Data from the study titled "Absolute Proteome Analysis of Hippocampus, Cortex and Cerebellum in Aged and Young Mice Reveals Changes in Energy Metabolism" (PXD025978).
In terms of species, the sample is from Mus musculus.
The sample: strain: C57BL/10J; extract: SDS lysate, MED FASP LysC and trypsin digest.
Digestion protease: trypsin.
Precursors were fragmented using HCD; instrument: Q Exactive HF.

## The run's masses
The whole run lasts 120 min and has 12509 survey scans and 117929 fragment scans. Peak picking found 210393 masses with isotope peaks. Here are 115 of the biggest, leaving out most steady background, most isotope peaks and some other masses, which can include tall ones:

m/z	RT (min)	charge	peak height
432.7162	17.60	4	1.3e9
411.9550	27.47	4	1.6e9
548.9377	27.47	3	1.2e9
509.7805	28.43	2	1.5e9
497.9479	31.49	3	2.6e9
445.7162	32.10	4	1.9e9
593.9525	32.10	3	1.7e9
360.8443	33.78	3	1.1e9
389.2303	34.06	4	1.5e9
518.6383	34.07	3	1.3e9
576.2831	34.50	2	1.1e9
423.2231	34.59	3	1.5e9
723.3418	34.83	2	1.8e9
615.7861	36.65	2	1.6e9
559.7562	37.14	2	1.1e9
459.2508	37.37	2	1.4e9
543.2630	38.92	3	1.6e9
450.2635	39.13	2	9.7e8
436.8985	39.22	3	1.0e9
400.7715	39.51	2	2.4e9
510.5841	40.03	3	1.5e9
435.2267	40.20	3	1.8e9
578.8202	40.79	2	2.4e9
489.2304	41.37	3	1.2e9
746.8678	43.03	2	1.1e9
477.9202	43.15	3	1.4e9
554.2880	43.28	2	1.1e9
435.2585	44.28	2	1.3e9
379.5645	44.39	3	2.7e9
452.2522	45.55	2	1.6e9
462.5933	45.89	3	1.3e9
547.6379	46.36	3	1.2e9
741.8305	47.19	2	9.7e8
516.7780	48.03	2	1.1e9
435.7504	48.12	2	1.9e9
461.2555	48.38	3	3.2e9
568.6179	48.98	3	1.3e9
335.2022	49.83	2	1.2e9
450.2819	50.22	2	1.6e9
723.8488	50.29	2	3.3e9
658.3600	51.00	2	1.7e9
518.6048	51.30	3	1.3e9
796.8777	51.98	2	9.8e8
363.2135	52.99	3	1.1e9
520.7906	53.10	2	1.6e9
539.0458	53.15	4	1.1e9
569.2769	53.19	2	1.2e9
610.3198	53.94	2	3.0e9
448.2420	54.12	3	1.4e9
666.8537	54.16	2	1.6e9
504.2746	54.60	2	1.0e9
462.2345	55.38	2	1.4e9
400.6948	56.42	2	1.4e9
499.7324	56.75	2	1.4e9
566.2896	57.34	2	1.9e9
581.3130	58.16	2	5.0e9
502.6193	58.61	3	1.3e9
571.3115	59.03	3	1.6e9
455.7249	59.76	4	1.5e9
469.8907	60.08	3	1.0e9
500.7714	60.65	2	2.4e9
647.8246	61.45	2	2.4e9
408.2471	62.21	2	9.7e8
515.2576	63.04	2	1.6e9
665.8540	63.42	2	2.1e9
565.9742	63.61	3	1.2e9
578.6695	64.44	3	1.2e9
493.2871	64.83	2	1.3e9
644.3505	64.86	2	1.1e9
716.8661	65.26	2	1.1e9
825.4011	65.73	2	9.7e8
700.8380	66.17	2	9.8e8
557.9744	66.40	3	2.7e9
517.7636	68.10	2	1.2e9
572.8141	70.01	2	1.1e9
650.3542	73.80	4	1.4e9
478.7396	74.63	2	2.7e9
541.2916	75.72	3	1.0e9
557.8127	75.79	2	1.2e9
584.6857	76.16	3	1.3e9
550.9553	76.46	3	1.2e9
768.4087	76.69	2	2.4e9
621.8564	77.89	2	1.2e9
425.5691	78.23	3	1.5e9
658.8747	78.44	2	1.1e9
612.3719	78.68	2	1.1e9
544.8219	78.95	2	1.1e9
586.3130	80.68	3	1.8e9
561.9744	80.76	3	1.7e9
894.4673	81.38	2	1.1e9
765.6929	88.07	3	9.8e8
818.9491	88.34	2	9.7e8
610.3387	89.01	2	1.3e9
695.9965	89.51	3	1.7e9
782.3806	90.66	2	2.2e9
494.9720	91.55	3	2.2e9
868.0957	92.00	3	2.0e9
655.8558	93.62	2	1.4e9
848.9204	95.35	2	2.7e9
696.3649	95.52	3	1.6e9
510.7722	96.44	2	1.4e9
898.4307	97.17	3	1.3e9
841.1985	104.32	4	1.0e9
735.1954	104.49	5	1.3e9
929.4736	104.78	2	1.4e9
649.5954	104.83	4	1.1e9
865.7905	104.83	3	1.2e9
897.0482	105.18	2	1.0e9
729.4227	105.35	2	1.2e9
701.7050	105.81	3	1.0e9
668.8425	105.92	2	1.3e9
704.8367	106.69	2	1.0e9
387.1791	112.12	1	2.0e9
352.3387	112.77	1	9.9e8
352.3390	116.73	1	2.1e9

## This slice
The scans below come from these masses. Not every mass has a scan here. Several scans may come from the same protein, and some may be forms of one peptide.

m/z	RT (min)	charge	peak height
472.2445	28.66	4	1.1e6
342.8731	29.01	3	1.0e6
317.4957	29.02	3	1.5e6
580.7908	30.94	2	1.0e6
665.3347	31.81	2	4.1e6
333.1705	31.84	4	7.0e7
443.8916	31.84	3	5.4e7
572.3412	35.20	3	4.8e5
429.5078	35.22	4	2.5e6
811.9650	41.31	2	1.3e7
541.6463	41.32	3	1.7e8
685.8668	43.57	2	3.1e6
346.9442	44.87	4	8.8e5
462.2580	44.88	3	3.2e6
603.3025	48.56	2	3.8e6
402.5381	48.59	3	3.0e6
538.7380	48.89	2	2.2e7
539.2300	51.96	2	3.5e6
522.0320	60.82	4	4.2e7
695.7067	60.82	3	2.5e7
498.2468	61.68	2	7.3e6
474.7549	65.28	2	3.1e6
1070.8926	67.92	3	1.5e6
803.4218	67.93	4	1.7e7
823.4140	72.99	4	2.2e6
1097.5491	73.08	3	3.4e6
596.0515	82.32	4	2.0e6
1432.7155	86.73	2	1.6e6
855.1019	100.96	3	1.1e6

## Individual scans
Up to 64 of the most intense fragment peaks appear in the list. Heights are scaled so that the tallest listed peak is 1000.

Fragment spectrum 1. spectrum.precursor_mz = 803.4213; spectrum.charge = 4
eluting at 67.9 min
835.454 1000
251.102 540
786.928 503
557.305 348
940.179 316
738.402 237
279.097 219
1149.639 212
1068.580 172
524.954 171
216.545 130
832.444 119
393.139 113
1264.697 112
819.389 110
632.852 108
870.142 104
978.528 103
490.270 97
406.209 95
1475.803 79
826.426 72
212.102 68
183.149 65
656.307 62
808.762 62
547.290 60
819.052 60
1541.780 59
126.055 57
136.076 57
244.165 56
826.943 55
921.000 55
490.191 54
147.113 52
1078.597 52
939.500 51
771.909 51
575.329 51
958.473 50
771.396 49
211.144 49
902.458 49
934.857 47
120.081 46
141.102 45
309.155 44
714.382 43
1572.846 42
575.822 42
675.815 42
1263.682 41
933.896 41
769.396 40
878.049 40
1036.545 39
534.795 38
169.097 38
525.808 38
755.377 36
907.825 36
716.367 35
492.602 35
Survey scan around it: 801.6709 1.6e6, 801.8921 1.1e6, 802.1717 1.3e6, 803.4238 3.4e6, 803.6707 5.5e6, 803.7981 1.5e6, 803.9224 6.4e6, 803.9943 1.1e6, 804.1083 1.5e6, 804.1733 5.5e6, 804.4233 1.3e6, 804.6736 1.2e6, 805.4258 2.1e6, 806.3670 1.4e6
Match: DYNPLLARQGQDVAPPPNPVPQRTSPTGPK (0.90)
From: a variant or close relative of Microtubule-associated protein RP/EB family member 3 (Mapre3, Q6PER3)
Annotation:
* 136.076 = Y immonium
* 141.102 = internal AP-28
* 147.113 = y1
* 169.097 = internal AP
* 183.149 = internal PL-28
* 211.144 = internal PL
* 212.102 = internal NP
* 244.165 = y2
* 251.102 = a2
* 279.097 = b2
* 309.155 = internal PPN
* 393.139 = b3
* 406.209 = internal PPPN
* 490.191 = b4
* 492.602 = y14^3
* 524.954 = y15^3
* 534.795 = y10^2
* 557.305 = y16^3
* 575.329 = y11-18^2
* 575.822 = y11-17^2
* 632.852 = y12^2
* 716.367 = b6
* 738.402 = y14^2
* 769.396 = b7-18
* 771.396 = b14^2
* 786.928 = y15^2
* 808.762 = y23^3
* 826.943 = y16-17^2
* 832.444 = y24^3
* 835.454 = y16^2
* 870.142 = y25^3
* 907.825 = y26^3
* 940.179 = y27^3
* 1068.580 = y10
* 1149.639 = y11-18
* 1264.697 = y12
* 1475.803 = y14
* 1541.780 = b14
* 1572.846 = y15

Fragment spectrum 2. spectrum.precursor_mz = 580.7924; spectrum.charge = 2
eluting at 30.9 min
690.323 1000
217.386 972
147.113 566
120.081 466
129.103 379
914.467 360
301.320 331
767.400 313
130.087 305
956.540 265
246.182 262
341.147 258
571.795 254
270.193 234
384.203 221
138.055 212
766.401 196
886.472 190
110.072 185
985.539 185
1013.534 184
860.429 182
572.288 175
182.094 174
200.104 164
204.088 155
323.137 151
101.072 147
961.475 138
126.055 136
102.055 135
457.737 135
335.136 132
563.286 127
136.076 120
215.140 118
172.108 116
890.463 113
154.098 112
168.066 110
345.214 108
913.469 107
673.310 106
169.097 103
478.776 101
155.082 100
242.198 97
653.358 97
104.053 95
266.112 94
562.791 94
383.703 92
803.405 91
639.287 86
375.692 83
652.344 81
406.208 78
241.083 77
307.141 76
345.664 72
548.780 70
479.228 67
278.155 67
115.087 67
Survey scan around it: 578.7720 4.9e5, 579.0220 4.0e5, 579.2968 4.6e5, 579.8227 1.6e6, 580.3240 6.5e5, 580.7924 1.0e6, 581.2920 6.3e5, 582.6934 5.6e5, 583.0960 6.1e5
Match: QATGLPNNSMK (0.99)
From: Rho GTPase-activating protein 12 (Arhgap12, Q8C0D4)
Annotation:
* 101.072 = a1
* 104.053 = M immonium
* 129.103 = y1-18
* 130.087 = y1-17
* 147.113 = y1
* 172.108 = a2
* 182.094 = b2-18
* 200.104 = b2
* 278.155 = y2
* 341.147 = b4-17
* 345.664 = y6^2
* 479.228 = y4
* 690.323 = y6
* 803.405 = y7
* 860.429 = y8
* 961.475 = y9

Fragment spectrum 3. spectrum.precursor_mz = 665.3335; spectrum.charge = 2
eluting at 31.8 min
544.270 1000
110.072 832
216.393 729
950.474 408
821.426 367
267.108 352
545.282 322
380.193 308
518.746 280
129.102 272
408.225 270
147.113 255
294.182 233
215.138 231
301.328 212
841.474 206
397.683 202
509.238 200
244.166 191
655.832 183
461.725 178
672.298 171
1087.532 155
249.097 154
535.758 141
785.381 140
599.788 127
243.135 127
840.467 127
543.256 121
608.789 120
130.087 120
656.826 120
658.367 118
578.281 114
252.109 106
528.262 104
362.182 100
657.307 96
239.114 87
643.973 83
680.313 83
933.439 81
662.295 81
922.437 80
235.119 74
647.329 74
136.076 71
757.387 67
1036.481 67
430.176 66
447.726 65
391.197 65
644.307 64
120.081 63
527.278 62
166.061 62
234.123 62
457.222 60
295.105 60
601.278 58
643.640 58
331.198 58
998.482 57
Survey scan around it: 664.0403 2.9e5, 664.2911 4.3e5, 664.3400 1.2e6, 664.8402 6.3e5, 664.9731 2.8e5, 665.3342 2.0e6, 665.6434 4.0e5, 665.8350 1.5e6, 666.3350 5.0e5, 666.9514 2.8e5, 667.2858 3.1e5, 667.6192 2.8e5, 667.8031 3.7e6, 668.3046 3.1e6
Match: LEHEYIHNFK (0.99)
From: Microtubule-associated protein RP/EB family member 3 (Mapre3, Q6PER3) (or a close relative)
Annotation:
* 110.072 = H immonium
* 120.081 = F immonium
* 129.102 = y1-18
* 130.087 = y1-17
* 136.076 = Y immonium
* 147.113 = y1
* 215.138 = a2
* 239.114 = internal EH-28
* 243.135 = b2
* 249.097 = internal EH-18
* 252.109 = internal HN
* 267.108 = internal EH
* 294.182 = y2
* 362.182 = b3-18
* 380.193 = b3
* 391.197 = y3-17
* 408.225 = y3
* 461.725 = b7^2
* 509.238 = b4
* 518.746 = b8^2
* 528.262 = y4-17
* 535.758 = y8-17^2
* 543.256 = internal HEYI
* 544.270 = y8^2
* 545.282 = y4
* 599.788 = y9-18^2
* 608.789 = y9^2
* 644.307 = a5
* 656.826 = p-17^2
* 658.367 = y5
* 672.298 = b5
* 757.387 = a6
* 785.381 = b6
* 821.426 = y6
* 922.437 = b7
* 933.439 = y7-17
* 950.474 = y7
* 1036.481 = b8
* 1087.532 = y8

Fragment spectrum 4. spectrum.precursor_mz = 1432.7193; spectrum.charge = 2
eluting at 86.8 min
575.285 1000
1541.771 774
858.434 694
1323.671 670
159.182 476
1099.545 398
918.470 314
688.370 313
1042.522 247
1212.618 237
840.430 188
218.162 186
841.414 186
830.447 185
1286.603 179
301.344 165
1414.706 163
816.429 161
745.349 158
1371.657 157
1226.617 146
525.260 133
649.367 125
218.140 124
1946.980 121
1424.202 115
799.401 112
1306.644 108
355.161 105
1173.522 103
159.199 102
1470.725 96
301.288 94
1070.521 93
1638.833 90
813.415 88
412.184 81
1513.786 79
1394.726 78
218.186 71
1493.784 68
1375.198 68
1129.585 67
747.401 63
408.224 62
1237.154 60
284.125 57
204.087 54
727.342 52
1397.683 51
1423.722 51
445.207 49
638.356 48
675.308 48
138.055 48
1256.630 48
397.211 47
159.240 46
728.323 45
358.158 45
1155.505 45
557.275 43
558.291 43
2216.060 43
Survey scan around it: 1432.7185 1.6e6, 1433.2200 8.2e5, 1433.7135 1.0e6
Match: DYNPLLARQGQDVAPPPNPGDQIFNK (0.90)
From: Microtubule-associated protein RP/EB family member 3 (Mapre3, Q6PER3)
Annotation:
* 408.224 = y3
* 649.367 = y5
* 747.401 = y14^2
* 918.470 = y8
* 1042.522 = b20-17^2
* 1099.545 = b21-18^2
* 1129.585 = y10
* 1226.617 = y11
* 1256.630 = b11
* 1306.644 = y12-17
* 1323.671 = y12
* 1371.657 = b12
* 1375.198 = y25^2
* 1394.726 = y13
* 1423.722 = p-18^2
* 1424.202 = p-17^2
* 1470.725 = b13
* 1493.784 = y14
* 1513.786 = a14
* 1541.771 = b14
* 1638.833 = b15
* 1946.980 = b18
* 2216.060 = b21

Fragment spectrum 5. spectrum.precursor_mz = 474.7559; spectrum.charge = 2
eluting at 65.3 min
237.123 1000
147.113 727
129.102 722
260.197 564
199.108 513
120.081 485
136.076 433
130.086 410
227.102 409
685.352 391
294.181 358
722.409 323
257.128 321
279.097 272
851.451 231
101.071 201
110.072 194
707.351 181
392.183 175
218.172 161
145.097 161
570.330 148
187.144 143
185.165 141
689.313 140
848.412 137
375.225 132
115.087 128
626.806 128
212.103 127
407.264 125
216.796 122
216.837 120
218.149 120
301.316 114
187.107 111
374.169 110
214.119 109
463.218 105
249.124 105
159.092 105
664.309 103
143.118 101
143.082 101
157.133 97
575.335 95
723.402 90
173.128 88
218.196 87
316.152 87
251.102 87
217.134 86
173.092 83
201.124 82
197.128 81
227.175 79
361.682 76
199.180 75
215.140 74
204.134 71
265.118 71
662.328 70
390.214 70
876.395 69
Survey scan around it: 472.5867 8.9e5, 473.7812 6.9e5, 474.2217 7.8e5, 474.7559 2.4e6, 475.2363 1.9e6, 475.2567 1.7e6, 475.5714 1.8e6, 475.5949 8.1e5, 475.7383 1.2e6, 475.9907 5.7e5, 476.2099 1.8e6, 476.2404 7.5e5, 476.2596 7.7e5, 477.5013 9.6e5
Match: PEFTVDLK (0.99)
From: Rho GTPase-activating protein 12 (Arhgap12, Q8C0D4)
Annotation:
* 120.081 = F immonium
* 129.102 = y1-18
* 130.086 = y1-17
* 147.113 = y1
* 199.108 = a2
* 227.102 = b2
* 260.197 = y2
* 316.152 = internal TVD
* 374.169 = b3
* 375.225 = y3
* 463.218 = internal FTVD
* 575.335 = y5
* 689.313 = b6
* 722.409 = y6
* 851.451 = y7

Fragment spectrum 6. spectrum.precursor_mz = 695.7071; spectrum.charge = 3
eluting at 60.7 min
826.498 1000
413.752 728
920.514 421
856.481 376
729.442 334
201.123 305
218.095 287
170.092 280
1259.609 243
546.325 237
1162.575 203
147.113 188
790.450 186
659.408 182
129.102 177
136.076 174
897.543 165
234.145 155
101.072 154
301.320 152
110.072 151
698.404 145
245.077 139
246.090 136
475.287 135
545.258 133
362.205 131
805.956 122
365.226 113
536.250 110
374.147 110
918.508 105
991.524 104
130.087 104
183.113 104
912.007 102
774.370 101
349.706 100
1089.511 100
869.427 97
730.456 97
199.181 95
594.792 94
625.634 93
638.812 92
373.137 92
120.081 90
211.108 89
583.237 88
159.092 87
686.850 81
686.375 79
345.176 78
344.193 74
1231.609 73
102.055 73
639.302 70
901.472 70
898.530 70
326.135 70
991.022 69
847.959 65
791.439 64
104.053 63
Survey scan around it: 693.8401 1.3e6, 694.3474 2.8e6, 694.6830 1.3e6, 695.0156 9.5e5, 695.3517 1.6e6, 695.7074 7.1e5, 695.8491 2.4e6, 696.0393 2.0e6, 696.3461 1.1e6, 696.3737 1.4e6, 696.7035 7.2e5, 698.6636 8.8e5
Match: NMQTSGRLSNVAPPCILRK (0.90)
From: Microtubule-associated protein RP/EB family member 3 (Mapre3, Q6PER3)
Annotation:
* 101.072 = Q immonium
* 104.053 = M immonium
* 129.102 = y1-18
* 130.087 = y1-17
* 147.113 = y1
* 183.113 = internal LS-18
* 201.123 = internal LS
* 218.095 = a2
* 246.090 = b2
* 365.226 = y6^2
* 374.147 = b3
* 413.752 = y7^2
* 536.250 = b10-18^2
* 545.258 = b10^2
* 594.792 = b11^2
* 729.442 = y6
* 805.956 = y15^2
* 826.498 = y7
* 847.959 = y16-17^2
* 856.481 = y16^2
* 897.543 = y8
* 912.007 = y17-17^2
* 920.514 = y17^2
* 1089.511 = b10
* 1259.609 = b12

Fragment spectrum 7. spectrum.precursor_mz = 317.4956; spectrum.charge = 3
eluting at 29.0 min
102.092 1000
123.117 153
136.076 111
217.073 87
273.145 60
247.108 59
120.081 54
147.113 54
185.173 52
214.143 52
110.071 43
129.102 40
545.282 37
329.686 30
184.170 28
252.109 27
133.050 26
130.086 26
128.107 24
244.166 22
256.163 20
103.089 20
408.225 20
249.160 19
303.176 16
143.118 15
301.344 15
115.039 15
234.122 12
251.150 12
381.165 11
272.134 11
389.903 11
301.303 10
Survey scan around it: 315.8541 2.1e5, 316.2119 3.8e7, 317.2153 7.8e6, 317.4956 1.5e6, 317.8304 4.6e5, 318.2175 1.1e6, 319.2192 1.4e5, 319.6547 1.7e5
Against scan 3, this peptide measures about 379.19 Da lighter. Recurring here: that scan's y1, y3 and y4. Moved by the same mass, divided by the ion's charge: scan 3's b7^2 to 272.134 (b4^2 here).
Match: EYIHNFK (0.75)
From: Microtubule-associated protein RP/EB family member 3 (Mapre3, Q6PER3) (or a close relative), if the peptide is right
Annotation:
* 110.071 = H immonium
* 120.081 = F immonium
* 129.102 = y1-18
* 130.086 = y1-17
* 136.076 = Y immonium
* 147.113 = y1
* 272.134 = b4^2
* 273.145 = y4^2
* 329.686 = y5^2
* 408.225 = y3
* 545.282 = y4

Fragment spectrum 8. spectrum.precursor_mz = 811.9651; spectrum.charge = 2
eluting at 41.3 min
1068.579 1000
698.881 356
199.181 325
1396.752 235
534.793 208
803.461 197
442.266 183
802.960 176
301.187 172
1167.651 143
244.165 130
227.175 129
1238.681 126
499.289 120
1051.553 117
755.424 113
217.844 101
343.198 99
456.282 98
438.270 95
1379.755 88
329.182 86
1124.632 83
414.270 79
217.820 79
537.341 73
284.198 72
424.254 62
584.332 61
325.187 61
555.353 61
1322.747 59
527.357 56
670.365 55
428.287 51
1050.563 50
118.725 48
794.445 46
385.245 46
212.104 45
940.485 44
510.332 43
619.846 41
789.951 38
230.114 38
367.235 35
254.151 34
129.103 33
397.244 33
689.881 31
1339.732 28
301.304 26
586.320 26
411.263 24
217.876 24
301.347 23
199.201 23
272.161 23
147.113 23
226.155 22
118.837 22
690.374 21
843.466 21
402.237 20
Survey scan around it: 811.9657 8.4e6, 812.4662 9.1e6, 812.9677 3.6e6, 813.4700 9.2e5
Match: LIGTAVPQRTSPTGPK (0.99)
From: Microtubule-associated protein RP/EB family member 3 (Mapre3, Q6PER3)
Annotation:
* 129.103 = y1-18
* 147.113 = y1
* 199.181 = a2
* 212.104 = internal GTA-18
* 226.155 = y2-18
* 227.175 = b2
* 230.114 = internal GTA
* 244.165 = y2
* 254.151 = internal IGT-18
* 272.161 = internal IGT
* 284.198 = b3
* 301.187 = y3
* 325.187 = internal VPQ
* 329.182 = internal GTAV
* 343.198 = internal IGTA
* 367.235 = b4-18
* 385.245 = b4
* 402.237 = y4
* 428.287 = a5
* 438.270 = b5-18
* 456.282 = b5
* 499.289 = y5
* 527.357 = a6
* 534.793 = y10^2
* 537.341 = b6-18
* 555.353 = b6
* 584.332 = y11^2
* 586.320 = y6
* 619.846 = y12^2
* 670.365 = y13^2
* 689.881 = y14-18^2
* 698.881 = y14^2
* 755.424 = y15^2
* 802.960 = p-18^2
* 803.461 = p-17^2
* 843.466 = y8
* 1050.563 = y10-18
* 1051.553 = y10-17
* 1068.579 = y10
* 1124.632 = b11
* 1167.651 = y11
* 1238.681 = y12
* 1322.747 = b13
* 1339.732 = y13
* 1379.755 = b14
* 1396.752 = y14

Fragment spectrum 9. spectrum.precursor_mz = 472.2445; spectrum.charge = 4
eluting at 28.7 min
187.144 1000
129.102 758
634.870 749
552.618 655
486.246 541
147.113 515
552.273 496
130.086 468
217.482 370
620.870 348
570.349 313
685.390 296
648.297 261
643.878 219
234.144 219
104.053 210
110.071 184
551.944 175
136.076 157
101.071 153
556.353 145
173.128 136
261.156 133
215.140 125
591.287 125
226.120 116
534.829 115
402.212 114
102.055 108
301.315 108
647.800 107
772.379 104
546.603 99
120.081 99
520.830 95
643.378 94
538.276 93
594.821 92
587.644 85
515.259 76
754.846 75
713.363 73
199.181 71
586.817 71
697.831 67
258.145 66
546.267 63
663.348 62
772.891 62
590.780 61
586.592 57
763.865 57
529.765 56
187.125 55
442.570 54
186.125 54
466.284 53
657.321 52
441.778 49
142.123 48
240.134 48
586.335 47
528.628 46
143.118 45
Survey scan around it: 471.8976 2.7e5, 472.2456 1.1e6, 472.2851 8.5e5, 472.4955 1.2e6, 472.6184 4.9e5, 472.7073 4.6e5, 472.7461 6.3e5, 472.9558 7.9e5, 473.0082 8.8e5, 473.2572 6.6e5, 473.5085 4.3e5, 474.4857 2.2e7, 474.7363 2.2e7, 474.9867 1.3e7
Match: TIQSMHLQRSTENVNK (0.99)
From: Rho GTPase-activating protein 12 (Arhgap12, Q8C0D4)
Annotation:
* 101.071 = Q immonium
* 102.055 = E immonium
* 104.053 = M immonium
* 110.071 = H immonium
* 129.102 = y1-18
* 130.086 = y1-17
* 147.113 = y1
* 187.144 = a2
* 215.140 = b2
* 261.156 = y2
* 442.570 = y11^3
* 486.246 = y12^3
* 515.259 = y13^3
* 529.765 = y9-17^2
* 538.276 = y9^2
* 594.821 = y10^2
* 663.348 = y11^2
* 763.865 = b13^2
* 772.379 = y13^2

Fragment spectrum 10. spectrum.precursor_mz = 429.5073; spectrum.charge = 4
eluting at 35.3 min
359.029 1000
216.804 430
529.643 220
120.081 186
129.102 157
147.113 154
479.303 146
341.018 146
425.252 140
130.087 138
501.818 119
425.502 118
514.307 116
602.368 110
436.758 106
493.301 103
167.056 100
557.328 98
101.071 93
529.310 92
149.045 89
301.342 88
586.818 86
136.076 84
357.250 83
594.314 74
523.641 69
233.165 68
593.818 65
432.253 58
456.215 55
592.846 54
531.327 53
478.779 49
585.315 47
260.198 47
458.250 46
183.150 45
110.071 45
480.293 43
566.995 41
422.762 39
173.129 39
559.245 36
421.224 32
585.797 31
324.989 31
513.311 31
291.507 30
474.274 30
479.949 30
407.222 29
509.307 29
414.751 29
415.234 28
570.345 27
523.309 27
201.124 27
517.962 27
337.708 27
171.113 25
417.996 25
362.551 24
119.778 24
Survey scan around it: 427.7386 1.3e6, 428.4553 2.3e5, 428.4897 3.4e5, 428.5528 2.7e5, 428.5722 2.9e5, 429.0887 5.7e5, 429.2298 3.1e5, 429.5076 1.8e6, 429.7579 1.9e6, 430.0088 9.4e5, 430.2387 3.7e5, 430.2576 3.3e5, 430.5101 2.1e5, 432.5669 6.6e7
Match: FLTRRPTLQAVREK (0.99)
From: Rho GTPase-activating protein 12 (Arhgap12, Q8C0D4)
Annotation:
* 101.071 = Q immonium
* 120.081 = F immonium
* 129.102 = y1-18
* 130.087 = y1-17
* 147.113 = y1
* 233.165 = a2
* 291.507 = b7^3
* 337.708 = b5^2
* 415.234 = y3-17
* 425.252 = p-17^4
* 425.502 = p-17^4+i
* 432.253 = y3
* 436.758 = b7^2
* 493.301 = b8^2
* 513.311 = y4-18
* 514.307 = y4-17
* 523.309 = y13^3
* 523.641 = b13^3
* 531.327 = y4
* 557.328 = b9^2
* 592.846 = b10^2
* 602.368 = y5

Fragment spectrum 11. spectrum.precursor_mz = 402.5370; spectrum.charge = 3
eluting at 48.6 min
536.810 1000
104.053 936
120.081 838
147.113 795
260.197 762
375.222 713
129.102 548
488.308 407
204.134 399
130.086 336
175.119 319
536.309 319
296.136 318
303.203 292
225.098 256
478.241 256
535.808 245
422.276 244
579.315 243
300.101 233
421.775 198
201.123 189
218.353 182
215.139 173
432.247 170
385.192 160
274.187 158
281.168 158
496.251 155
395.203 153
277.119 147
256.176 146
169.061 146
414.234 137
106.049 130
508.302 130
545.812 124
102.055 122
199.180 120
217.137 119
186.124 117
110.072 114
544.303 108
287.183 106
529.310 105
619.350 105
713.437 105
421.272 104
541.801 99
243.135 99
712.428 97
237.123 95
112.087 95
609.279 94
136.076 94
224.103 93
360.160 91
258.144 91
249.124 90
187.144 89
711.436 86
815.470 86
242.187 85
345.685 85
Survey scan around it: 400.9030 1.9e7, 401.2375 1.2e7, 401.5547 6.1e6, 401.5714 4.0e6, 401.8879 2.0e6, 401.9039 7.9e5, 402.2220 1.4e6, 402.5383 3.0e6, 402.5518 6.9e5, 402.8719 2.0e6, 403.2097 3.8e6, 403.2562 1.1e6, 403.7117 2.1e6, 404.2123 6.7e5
Match: SHAVTMFEVGK (0.99)
From: Protein FAM91A1 (Fam91a1, Q3UVG3)
Annotation:
* 102.055 = E immonium
* 104.053 = M immonium
* 110.072 = H immonium
* 120.081 = F immonium
* 129.102 = y1-18
* 130.086 = y1-17
* 147.113 = y1
* 186.124 = y2-18
* 204.134 = y2
* 225.098 = b2
* 296.136 = b3
* 303.203 = y3
* 395.203 = b4
* 414.234 = y4-18
* 432.247 = y4
* 478.241 = b5-18
* 496.251 = b5
* 579.315 = y5
* 609.279 = b6-18

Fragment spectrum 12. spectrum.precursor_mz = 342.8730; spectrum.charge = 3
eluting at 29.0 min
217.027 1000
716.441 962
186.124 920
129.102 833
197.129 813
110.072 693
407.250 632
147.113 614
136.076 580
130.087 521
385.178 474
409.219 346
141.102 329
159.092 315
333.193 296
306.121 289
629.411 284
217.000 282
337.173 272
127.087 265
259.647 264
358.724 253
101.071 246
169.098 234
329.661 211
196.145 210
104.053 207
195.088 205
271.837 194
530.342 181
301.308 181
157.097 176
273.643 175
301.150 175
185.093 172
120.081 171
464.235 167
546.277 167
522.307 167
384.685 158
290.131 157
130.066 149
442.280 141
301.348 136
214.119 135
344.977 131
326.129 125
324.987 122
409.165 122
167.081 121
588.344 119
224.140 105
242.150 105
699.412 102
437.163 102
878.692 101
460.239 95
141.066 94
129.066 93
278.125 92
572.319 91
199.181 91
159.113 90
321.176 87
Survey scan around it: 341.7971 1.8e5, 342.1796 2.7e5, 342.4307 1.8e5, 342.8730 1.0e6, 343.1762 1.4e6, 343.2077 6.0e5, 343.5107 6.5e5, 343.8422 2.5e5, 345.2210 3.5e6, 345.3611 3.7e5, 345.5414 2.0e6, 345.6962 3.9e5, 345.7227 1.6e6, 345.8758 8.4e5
Match: NVPSVNRLK (0.99)
From: Protein FAM91A1 (Fam91a1, Q3UVG3)
Annotation:
* 129.102 = y1-18
* 130.087 = y1-17
* 147.113 = y1
* 186.124 = a2
* 214.119 = b2
* 271.837 = y7^3
* 301.150 = internal SVN
* 358.724 = y6^2
* 407.250 = y7^2
* 530.342 = y4
* 629.411 = y5
* 699.412 = y6-17
* 716.441 = y6

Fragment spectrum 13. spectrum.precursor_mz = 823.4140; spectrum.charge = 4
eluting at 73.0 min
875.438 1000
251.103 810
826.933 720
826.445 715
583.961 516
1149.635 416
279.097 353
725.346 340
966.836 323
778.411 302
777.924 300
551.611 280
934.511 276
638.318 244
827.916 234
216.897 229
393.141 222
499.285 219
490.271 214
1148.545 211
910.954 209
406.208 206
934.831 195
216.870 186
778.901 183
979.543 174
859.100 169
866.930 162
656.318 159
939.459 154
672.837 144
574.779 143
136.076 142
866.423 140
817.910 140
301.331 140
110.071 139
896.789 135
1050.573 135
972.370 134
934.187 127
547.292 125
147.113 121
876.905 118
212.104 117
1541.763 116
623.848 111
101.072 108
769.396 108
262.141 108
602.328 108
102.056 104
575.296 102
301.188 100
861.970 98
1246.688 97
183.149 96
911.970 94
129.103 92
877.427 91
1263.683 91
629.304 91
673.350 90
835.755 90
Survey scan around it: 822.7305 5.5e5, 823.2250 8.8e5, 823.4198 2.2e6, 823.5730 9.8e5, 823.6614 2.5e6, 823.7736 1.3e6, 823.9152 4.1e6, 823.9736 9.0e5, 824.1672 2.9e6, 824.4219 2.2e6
Compared with scan 1, this peptide measures about 79.97 Da heavier. Shared peaks include that scan's b2, b3, b14 and y1. Moved by the same mass, divided by the ion's charge: that scan's y10 to 1148.545, y10^2 to 574.779, y12^2 to 672.837, y15^3 to 551.611, y16^2 to 875.438.
Match: DYNPLLARQGQDVAPPPNPVPQRTS[Phospho]PTGPK (0.80); alternatively DYNPLLARQGQDVAPPPNPVPQRT[Phospho]SPTGPK (0.10)
Positional isomers that this scan does not fully resolve.
From: a variant or close relative of Microtubule-associated protein RP/EB family member 3 (Mapre3, Q6PER3)
Annotation under the best match:
* 101.072 = Q immonium
* 129.103 = y1-18
* 136.076 = Y immonium
* 147.113 = y1
* 212.104 = internal NP
* 251.103 = a2
* 279.097 = b2
* 301.188 = y3
* 393.141 = b3
* 406.208 = internal PPPN
* 499.285 = y5
* 551.611 = y15^3
* 574.779 = y10^2
* 583.961 = y16^3
* 602.328 = internal PPPNPV
* 623.848 = y12-98^2
* 672.837 = y12^2
* 769.396 = b7-18
* 777.924 = y15-98^2
* 817.910 = y15-18^2
* 826.445 = y16-98^2
* 859.100 = y24^3
* 861.970 = y17-98^2
* 866.423 = y16-18^2
* 866.930 = y16-17^2
* 875.438 = y16^2
* 896.789 = y25^3
* 910.954 = y17^2
* 966.836 = y27^3
* 1050.573 = y10-98
* 1148.545 = y10
* 1149.635 = y11-98
* 1246.688 = y12-98
* 1541.763 = b14

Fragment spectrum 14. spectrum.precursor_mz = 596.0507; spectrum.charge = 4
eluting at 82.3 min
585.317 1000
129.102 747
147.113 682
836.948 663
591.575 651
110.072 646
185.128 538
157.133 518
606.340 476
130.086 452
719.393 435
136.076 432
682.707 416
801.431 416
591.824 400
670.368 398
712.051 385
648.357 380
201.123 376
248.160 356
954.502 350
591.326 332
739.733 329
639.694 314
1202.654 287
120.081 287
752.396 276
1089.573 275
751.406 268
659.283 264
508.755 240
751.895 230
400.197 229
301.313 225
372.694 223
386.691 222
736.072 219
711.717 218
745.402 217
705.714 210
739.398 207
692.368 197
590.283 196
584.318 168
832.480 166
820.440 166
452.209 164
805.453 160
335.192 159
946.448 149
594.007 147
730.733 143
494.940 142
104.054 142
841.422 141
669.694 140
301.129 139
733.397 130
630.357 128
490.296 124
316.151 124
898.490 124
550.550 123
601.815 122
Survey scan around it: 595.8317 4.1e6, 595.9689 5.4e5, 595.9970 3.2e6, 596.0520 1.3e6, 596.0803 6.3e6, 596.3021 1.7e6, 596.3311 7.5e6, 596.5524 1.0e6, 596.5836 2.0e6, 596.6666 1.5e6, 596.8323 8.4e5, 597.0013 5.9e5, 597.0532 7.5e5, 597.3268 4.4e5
Match: YSRDHLMLYPYHLSDIMVK (0.99)
From: Protein FAM91A1 (Fam91a1, Q3UVG3)
Annotation:
* 104.054 = M immonium
* 110.072 = H immonium
* 129.102 = y1-18
* 130.086 = y1-17
* 136.076 = Y immonium
* 147.113 = y1
* 316.151 = internal LSD
* 386.691 = b6^2
* 452.209 = b7^2
* 490.296 = y4
* 508.755 = b8^2
* 590.283 = b9^2
* 601.815 = y10^2
* 659.283 = b5
* 692.368 = y6
* 805.453 = y7
* 946.448 = b15^2

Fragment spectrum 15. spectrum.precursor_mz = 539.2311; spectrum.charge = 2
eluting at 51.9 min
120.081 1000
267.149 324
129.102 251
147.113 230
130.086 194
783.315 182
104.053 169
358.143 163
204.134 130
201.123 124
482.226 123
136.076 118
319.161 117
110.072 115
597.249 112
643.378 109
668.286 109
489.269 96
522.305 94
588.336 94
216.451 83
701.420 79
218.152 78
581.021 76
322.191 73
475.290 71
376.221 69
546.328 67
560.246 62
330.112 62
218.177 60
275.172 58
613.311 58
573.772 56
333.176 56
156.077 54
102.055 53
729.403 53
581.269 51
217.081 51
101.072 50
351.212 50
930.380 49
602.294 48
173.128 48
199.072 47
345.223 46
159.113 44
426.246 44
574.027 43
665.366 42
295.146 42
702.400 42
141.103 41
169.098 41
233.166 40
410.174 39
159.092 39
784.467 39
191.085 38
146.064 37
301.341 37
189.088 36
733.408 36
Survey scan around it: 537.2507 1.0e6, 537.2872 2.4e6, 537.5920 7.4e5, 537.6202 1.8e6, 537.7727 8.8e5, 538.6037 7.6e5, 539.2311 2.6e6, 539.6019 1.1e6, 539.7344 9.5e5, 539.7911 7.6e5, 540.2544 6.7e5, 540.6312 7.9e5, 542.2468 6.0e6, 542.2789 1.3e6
Match: FFDAN[Deamidated]YDGK (0.99)
From: Microtubule-associated protein RP/EB family member 3 (Mapre3, Q6PER3) (or a close relative)
Annotation:
* 120.081 = F immonium
* 129.102 = y1-18
* 130.086 = y1-17
* 136.076 = Y immonium
* 147.113 = y1
* 204.134 = y2
* 267.149 = a2
* 295.146 = b2
* 319.161 = y3
* 410.174 = b3
* 482.226 = y4
* 597.249 = y5
* 668.286 = y6
* 783.315 = y7
* 930.380 = y8

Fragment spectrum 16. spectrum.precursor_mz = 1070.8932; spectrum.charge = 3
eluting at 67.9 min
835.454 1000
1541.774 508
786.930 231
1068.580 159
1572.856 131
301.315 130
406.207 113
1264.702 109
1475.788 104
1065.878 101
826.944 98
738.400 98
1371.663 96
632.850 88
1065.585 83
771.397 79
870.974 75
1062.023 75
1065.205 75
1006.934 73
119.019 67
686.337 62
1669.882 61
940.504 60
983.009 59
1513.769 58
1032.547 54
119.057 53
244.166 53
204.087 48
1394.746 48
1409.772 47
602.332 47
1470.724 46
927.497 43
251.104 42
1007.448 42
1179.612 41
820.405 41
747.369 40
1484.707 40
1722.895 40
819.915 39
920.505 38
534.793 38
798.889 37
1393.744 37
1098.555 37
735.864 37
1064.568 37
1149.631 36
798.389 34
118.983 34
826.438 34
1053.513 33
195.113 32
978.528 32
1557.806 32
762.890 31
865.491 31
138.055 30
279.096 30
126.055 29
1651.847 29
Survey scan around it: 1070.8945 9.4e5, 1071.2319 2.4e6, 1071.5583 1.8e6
The same neutral mass as scan 1, at another charge and at about the same time. Recurring here: scan 1's y10^2, y12, y12^2, y14, y14^2, y15, y15^2 and y16^2.
Match: DYNPLLARQGQDVAPPPNPVPQRTSPTGPK (0.90)
From: a variant or close relative of Microtubule-associated protein RP/EB family member 3 (Mapre3, Q6PER3)
Annotation:
* 195.113 = internal PP
* 244.166 = y2
* 251.104 = a2
* 279.096 = b2
* 406.207 = internal PPPN
* 534.793 = y10^2
* 602.332 = internal PPPNPV
* 632.850 = y12^2
* 686.337 = b12^2
* 735.864 = b13^2
* 738.400 = y14^2
* 771.397 = b14^2
* 786.930 = y15^2
* 819.915 = b15^2
* 826.438 = y8-17
* 826.944 = y16-17^2
* 835.454 = y16^2
* 870.974 = y17^2
* 920.505 = y18^2
* 1032.547 = y29^3
* 1065.205 = p-17^3
* 1068.580 = y10
* 1149.631 = y11-18
* 1264.702 = y12
* 1371.663 = b12
* 1409.772 = y27^2
* 1470.724 = b13
* 1475.788 = y14
* 1513.769 = a14
* 1541.774 = b14
* 1572.856 = y15
* 1669.882 = y16

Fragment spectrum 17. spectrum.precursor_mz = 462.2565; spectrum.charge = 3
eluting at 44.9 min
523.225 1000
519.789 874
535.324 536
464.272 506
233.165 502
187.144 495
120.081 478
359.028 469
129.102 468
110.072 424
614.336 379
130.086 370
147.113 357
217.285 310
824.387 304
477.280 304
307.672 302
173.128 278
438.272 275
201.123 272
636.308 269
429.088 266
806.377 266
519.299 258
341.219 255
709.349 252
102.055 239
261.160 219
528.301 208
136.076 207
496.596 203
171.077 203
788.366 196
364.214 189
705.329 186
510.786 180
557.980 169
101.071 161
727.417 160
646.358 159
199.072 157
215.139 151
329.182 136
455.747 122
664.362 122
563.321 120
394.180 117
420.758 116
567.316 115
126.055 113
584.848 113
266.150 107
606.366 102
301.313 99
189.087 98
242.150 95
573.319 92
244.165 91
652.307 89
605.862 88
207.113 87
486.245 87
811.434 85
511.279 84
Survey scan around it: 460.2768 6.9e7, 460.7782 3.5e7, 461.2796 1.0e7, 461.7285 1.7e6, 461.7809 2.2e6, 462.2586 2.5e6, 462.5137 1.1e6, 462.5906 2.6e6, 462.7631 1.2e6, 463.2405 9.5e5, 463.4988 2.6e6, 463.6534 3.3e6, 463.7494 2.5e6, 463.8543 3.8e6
Match: ESLQSLLHSSRK (0.99)
From: Protein FAM91A1 (Fam91a1, Q3UVG3)
Annotation:
* 101.071 = Q immonium
* 102.055 = a1
* 110.072 = H immonium
* 129.102 = y1-18
* 130.086 = y1-17
* 147.113 = y1
* 189.087 = a2
* 199.072 = b2-18
* 307.672 = y5^2
* 329.182 = internal SLQ
* 364.214 = y6^2
* 420.758 = y7^2
* 464.272 = y8^2
* 477.280 = y4
* 519.299 = y9-18^2
* 519.789 = y9-17^2
* 528.301 = y9^2
* 584.848 = y10^2
* 614.336 = y5
* 727.417 = y6

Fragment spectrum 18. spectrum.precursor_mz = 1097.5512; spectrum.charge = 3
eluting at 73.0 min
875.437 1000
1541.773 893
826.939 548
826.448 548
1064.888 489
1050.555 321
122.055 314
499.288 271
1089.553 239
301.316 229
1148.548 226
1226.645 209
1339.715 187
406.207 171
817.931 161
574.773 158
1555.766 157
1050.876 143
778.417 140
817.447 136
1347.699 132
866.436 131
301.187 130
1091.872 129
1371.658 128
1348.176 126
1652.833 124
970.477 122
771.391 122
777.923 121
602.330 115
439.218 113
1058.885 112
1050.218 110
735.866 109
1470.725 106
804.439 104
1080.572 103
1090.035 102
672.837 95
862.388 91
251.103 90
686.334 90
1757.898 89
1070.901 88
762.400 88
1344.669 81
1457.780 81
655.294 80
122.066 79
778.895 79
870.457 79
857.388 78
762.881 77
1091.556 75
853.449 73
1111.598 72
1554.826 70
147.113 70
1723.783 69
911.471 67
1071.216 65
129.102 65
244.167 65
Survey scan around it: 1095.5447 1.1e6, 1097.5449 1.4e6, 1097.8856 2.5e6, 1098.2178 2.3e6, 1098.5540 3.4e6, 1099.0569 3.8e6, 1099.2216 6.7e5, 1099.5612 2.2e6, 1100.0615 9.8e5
Against scan 16, the neutral mass is about 79.97 Da heavier. Shared peaks include that scan's b12, b12^2, b13, b13^2, b14, b14^2 and y2. Moved by the same mass, divided by the ion's charge: that scan's y10 to 1148.548, y10^2 to 574.773, y12 to 1344.669, y12^2 to 672.837, y14 to 1555.766.
Match: DYNPLLARQGQDVAPPPNPVPQRTS[Phospho]PTGPK (0.80); alternatively DYNPLLARQGQDVAPPPNPVPQRT[Phospho]SPTGPK (0.10)
Positional isomers that this scan does not fully resolve.
From: a variant or close relative of Microtubule-associated protein RP/EB family member 3 (Mapre3, Q6PER3)
Annotation under the best match:
* 129.102 = y1-18
* 147.113 = y1
* 244.167 = y2
* 251.103 = a2
* 301.187 = y3
* 406.207 = internal PPPN
* 499.288 = y5
* 574.773 = y10^2
* 602.330 = internal PPPNPV
* 672.837 = y12^2
* 686.334 = b12^2
* 735.866 = b13^2
* 762.881 = b14-17^2
* 771.391 = b14^2
* 777.923 = y15-98^2
* 826.448 = y16-98^2
* 866.436 = y16-18^2
* 875.437 = y16^2
* 1064.888 = p-98^3
* 1091.556 = p-18^3
* 1091.872 = p-17^3
* 1148.548 = y10
* 1344.669 = y12
* 1347.699 = b25-98^2
* 1371.658 = b12
* 1457.780 = y14-98
* 1470.725 = b13
* 1541.773 = b14
* 1554.826 = y15-98
* 1555.766 = y14
* 1652.833 = y15

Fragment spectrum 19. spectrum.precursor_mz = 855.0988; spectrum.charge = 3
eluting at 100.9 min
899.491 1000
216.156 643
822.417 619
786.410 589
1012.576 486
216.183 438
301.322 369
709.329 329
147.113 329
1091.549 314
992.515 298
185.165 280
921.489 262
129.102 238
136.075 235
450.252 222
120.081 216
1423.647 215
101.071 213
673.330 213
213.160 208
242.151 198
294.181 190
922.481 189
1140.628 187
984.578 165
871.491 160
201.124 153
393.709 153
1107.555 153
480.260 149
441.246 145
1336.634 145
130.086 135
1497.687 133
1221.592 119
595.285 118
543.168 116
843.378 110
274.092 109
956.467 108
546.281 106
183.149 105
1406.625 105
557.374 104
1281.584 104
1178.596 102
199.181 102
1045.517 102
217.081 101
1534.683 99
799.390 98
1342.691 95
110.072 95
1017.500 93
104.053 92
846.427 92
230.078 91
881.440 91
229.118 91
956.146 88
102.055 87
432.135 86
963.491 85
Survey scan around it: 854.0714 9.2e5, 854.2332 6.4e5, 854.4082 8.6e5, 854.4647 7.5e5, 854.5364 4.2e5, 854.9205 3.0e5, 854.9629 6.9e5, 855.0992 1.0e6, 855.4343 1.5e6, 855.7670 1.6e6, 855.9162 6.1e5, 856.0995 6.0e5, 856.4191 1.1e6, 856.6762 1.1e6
Match: TRQGTELLIQSDNDAVINDWFK (0.99)
From: Rho GTPase-activating protein 12 (Arhgap12, Q8C0D4)
Annotation:
* 101.071 = Q immonium
* 102.055 = E immonium
* 120.081 = F immonium
* 129.102 = y1-18
* 130.086 = y1-17
* 147.113 = y1
* 185.165 = internal VI-28
* 213.160 = internal VI
* 230.078 = internal DN
* 242.151 = internal IQ
* 294.181 = y2
* 393.709 = b7^2
* 432.135 = internal SDND
* 441.246 = b8-18^2
* 450.252 = b8^2
* 480.260 = y3
* 595.285 = y4
* 673.330 = b6
* 709.329 = y5
* 786.410 = b7
* 822.417 = y6
* 899.491 = b8
* 921.489 = y7
* 984.578 = a9
* 992.515 = y8
* 1012.576 = b9
* 1107.555 = y9
* 1140.628 = b10
* 1221.592 = y10
* 1336.634 = y11
* 1342.691 = b12
* 1406.625 = y12-17
* 1423.647 = y12
* 1534.683 = y13-17

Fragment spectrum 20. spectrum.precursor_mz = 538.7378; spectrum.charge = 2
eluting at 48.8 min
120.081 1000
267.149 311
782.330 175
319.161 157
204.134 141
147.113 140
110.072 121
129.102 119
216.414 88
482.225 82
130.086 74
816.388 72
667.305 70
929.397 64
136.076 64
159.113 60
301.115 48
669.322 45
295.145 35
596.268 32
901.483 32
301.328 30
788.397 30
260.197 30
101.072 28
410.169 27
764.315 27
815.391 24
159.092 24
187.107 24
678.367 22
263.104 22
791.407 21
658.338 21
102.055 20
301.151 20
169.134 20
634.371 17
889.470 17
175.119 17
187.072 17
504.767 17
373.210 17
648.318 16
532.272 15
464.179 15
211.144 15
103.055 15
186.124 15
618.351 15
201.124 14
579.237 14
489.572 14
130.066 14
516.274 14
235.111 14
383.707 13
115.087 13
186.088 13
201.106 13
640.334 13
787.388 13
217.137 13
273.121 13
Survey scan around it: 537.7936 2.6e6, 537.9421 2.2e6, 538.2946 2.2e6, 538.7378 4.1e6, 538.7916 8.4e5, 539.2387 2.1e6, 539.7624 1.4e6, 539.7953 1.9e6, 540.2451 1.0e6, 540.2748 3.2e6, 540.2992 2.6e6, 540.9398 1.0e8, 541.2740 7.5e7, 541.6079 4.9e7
Against scan 15, this peptide measures about 0.99 Da lighter. Recurring here: that scan's b2, b3, y1, y2, y3 and y4. Shifted by that mass: that scan's y5 to 596.268, y6 to 667.305, y7 to 782.330, y8 to 929.397.
Match: FFDANYDGK (0.99)
From: Microtubule-associated protein RP/EB family member 3 (Mapre3, Q6PER3) (or a close relative)
Annotation:
* 120.081 = F immonium
* 129.102 = y1-18
* 130.086 = y1-17
* 136.076 = Y immonium
* 147.113 = y1
* 186.088 = internal AN
* 186.124 = y2-18
* 187.072 = internal DA
* 187.107 = y2-17
* 204.134 = y2
* 263.104 = internal FD
* 267.149 = a2
* 295.145 = b2
* 301.115 = internal DAN
* 301.151 = y3-18
* 319.161 = y3
* 410.169 = b3
* 464.179 = internal DANY
* 482.225 = y4
* 579.237 = y5-17
* 596.268 = y5
* 667.305 = y6
* 764.315 = y7-18
* 782.330 = y7
* 929.397 = y8

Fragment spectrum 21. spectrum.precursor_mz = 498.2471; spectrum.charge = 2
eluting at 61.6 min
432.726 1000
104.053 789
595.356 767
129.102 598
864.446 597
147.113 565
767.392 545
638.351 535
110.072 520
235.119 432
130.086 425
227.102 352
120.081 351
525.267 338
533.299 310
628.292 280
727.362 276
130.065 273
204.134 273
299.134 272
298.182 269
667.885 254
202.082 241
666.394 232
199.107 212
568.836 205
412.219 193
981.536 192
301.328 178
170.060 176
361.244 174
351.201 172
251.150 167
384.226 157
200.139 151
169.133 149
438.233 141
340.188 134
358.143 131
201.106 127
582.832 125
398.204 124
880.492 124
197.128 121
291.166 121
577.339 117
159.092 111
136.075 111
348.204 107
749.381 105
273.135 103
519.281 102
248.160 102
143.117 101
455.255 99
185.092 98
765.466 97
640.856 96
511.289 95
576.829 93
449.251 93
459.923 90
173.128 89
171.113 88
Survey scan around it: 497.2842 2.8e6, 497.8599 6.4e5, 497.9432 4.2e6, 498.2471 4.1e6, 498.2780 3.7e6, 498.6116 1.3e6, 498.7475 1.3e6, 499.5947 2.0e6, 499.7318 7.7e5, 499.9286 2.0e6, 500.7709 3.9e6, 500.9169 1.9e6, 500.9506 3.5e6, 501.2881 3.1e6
Match: MPELSSFGK (0.99)
From: Rho GTPase-activating protein 12 (Arhgap12, Q8C0D4)
Annotation:
* 104.053 = M immonium
* 120.081 = F immonium
* 129.102 = y1-18
* 130.086 = y1-17
* 147.113 = y1
* 201.106 = a2
* 204.134 = y2
* 340.188 = internal PEL
* 351.201 = y3
* 358.143 = b3
* 432.726 = y8^2
* 438.233 = y4
* 525.267 = y5
* 638.351 = y6
* 749.381 = y7-18
* 767.392 = y7
* 864.446 = y8

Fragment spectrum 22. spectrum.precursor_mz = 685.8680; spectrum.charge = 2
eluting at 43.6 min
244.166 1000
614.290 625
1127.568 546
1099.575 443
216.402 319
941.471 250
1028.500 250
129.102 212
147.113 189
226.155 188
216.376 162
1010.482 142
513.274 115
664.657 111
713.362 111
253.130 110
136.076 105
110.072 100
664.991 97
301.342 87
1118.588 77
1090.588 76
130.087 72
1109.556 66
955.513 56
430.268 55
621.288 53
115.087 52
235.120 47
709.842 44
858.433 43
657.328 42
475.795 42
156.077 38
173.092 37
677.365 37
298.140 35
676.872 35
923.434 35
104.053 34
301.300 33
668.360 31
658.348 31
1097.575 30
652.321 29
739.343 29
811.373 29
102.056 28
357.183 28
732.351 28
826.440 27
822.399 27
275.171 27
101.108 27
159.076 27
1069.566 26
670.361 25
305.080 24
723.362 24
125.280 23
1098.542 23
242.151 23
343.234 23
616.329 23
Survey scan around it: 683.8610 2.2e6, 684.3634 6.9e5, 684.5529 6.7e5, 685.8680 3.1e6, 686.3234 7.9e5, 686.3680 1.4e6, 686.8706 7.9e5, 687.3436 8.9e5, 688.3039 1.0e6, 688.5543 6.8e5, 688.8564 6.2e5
Match: RLQDAELDSVPK (0.99)
From: Synaptosomal-associated protein 29 (Snap29, Q9ERB0)
Annotation:
* 101.108 = K immonium
* 102.056 = E immonium
* 129.102 = y1-18
* 130.087 = y1-17
* 147.113 = y1
* 226.155 = y2-18
* 242.151 = internal LQ
* 244.166 = y2
* 343.234 = y3
* 357.183 = b6^2
* 430.268 = y4
* 513.274 = b4
* 676.872 = p-18^2
* 713.362 = b6
* 826.440 = b7
* 941.471 = b8
* 1010.482 = b9-18
* 1028.500 = b9
* 1099.575 = a10
* 1109.556 = b10-18
* 1127.568 = b10

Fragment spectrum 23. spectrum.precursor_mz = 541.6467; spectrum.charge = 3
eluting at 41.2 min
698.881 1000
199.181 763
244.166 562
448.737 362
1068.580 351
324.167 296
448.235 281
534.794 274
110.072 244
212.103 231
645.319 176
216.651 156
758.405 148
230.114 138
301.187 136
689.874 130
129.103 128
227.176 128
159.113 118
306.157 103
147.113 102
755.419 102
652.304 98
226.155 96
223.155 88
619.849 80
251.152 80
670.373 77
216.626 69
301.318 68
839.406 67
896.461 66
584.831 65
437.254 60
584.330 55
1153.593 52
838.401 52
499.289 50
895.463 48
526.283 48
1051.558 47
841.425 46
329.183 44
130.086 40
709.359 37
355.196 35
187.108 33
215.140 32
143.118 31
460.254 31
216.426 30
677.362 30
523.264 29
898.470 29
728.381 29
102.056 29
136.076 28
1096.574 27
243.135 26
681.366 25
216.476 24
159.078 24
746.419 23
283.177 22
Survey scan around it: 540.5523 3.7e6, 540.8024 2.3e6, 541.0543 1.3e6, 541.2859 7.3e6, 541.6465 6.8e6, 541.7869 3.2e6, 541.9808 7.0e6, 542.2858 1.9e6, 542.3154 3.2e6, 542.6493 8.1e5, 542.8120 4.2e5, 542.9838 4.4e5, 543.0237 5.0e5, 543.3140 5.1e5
The same neutral mass as scan 8, in a different charge state and at about the same time. Shared peaks include scan 8's y5, y10, y10^2, y11^2, y12^2, y13^2, y14^2 and y15^2.
Match: LIGTAVPQRTSPTGPK (0.99)
From: Microtubule-associated protein RP/EB family member 3 (Mapre3, Q6PER3)
Annotation:
* 129.103 = y1-18
* 130.086 = y1-17
* 147.113 = y1
* 159.078 = internal GT
* 199.181 = a2
* 212.103 = internal GTA-18
* 226.155 = y2-18
* 227.176 = b2
* 230.114 = internal GTA
* 244.166 = y2
* 283.177 = y3-18
* 301.187 = y3
* 329.183 = internal GTAV
* 499.289 = y5
* 526.283 = y10-17^2
* 534.794 = y10^2
* 584.330 = y11^2
* 584.831 = y11^2+i
* 619.849 = y12^2
* 670.373 = y13^2
* 689.874 = y14-18^2
* 698.881 = y14^2
* 746.419 = y15-18^2
* 755.419 = y15^2
* 1051.558 = y10-17
* 1068.580 = y10

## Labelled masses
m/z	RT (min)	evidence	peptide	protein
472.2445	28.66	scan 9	TIQSMHLQRSTENVNK	Arhgap12
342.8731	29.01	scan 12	NVPSVNRLK	Fam91a1
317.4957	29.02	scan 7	EYIHNFK (uncertain)	Mapre3 (or a close relative), if the peptide is right
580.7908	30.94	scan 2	QATGLPNNSMK	Arhgap12
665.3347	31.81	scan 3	LEHEYIHNFK	Mapre3 (or a close relative)
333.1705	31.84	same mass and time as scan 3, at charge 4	LEHEYIHNFK	Mapre3 (or a close relative)
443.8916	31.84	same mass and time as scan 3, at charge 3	LEHEYIHNFK	Mapre3 (or a close relative)
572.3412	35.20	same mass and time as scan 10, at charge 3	FLTRRPTLQAVREK	Arhgap12
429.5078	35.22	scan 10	FLTRRPTLQAVREK	Arhgap12
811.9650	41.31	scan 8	LIGTAVPQRTSPTGPK	Mapre3
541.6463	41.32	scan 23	LIGTAVPQRTSPTGPK	Mapre3
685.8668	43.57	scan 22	RLQDAELDSVPK	Snap29
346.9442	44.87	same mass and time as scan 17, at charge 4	ESLQSLLHSSRK	Fam91a1
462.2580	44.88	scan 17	ESLQSLLHSSRK	Fam91a1
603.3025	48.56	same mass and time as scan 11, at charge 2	SHAVTMFEVGK	Fam91a1
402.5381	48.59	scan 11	SHAVTMFEVGK	Fam91a1
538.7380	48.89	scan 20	FFDANYDGK	Mapre3 (or a close relative)
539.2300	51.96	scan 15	FFDAN[Deamidated]YDGK	Mapre3 (or a close relative)
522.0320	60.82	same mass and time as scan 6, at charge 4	NMQTSGRLSNVAPPCILRK	Mapre3
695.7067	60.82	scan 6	NMQTSGRLSNVAPPCILRK	Mapre3
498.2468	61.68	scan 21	MPELSSFGK	Arhgap12
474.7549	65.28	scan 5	PEFTVDLK	Arhgap12
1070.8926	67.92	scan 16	DYNPLLARQGQDVAPPPNPVPQRTSPTGPK	a variant or close relative of Mapre3
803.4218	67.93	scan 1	DYNPLLARQGQDVAPPPNPVPQRTSPTGPK	a variant or close relative of Mapre3
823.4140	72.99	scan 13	DYNPLLARQGQDVAPPPNPVPQRTS[Phospho]PTGPK (site uncertain)	a variant or close relative of Mapre3
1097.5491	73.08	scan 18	DYNPLLARQGQDVAPPPNPVPQRTS[Phospho]PTGPK (site uncertain)	a variant or close relative of Mapre3
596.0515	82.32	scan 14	YSRDHLMLYPYHLSDIMVK	Fam91a1
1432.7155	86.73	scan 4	DYNPLLARQGQDVAPPPNPGDQIFNK	Mapre3
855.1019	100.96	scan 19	TRQGTELLIQSDNDAVINDWFK	Arhgap12

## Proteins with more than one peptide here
- Scans 1, 3, 4, 6, 8, 13, 15, 16, 18, 20 and 23: 6 peptides of Microtubule-associated protein RP/EB family member 3 (Mapre3, Q6PER3) or of its close relatives. Scan 7 may belong here too.
- Scans 2, 5, 9, 10, 19 and 21: 6 peptides of Rho GTPase-activating protein 12 (Arhgap12, Q8C0D4). These scans cover residues 81-116, 510-517, 539-560 and 625-638 of its 838 residues.
- Scans 11, 12, 14 and 17: 4 peptides of Protein FAM91A1 (Fam91a1, Q3UVG3). These scans cover residues 70-88, 313-321, 401-411 and 753-764 of its 837 residues.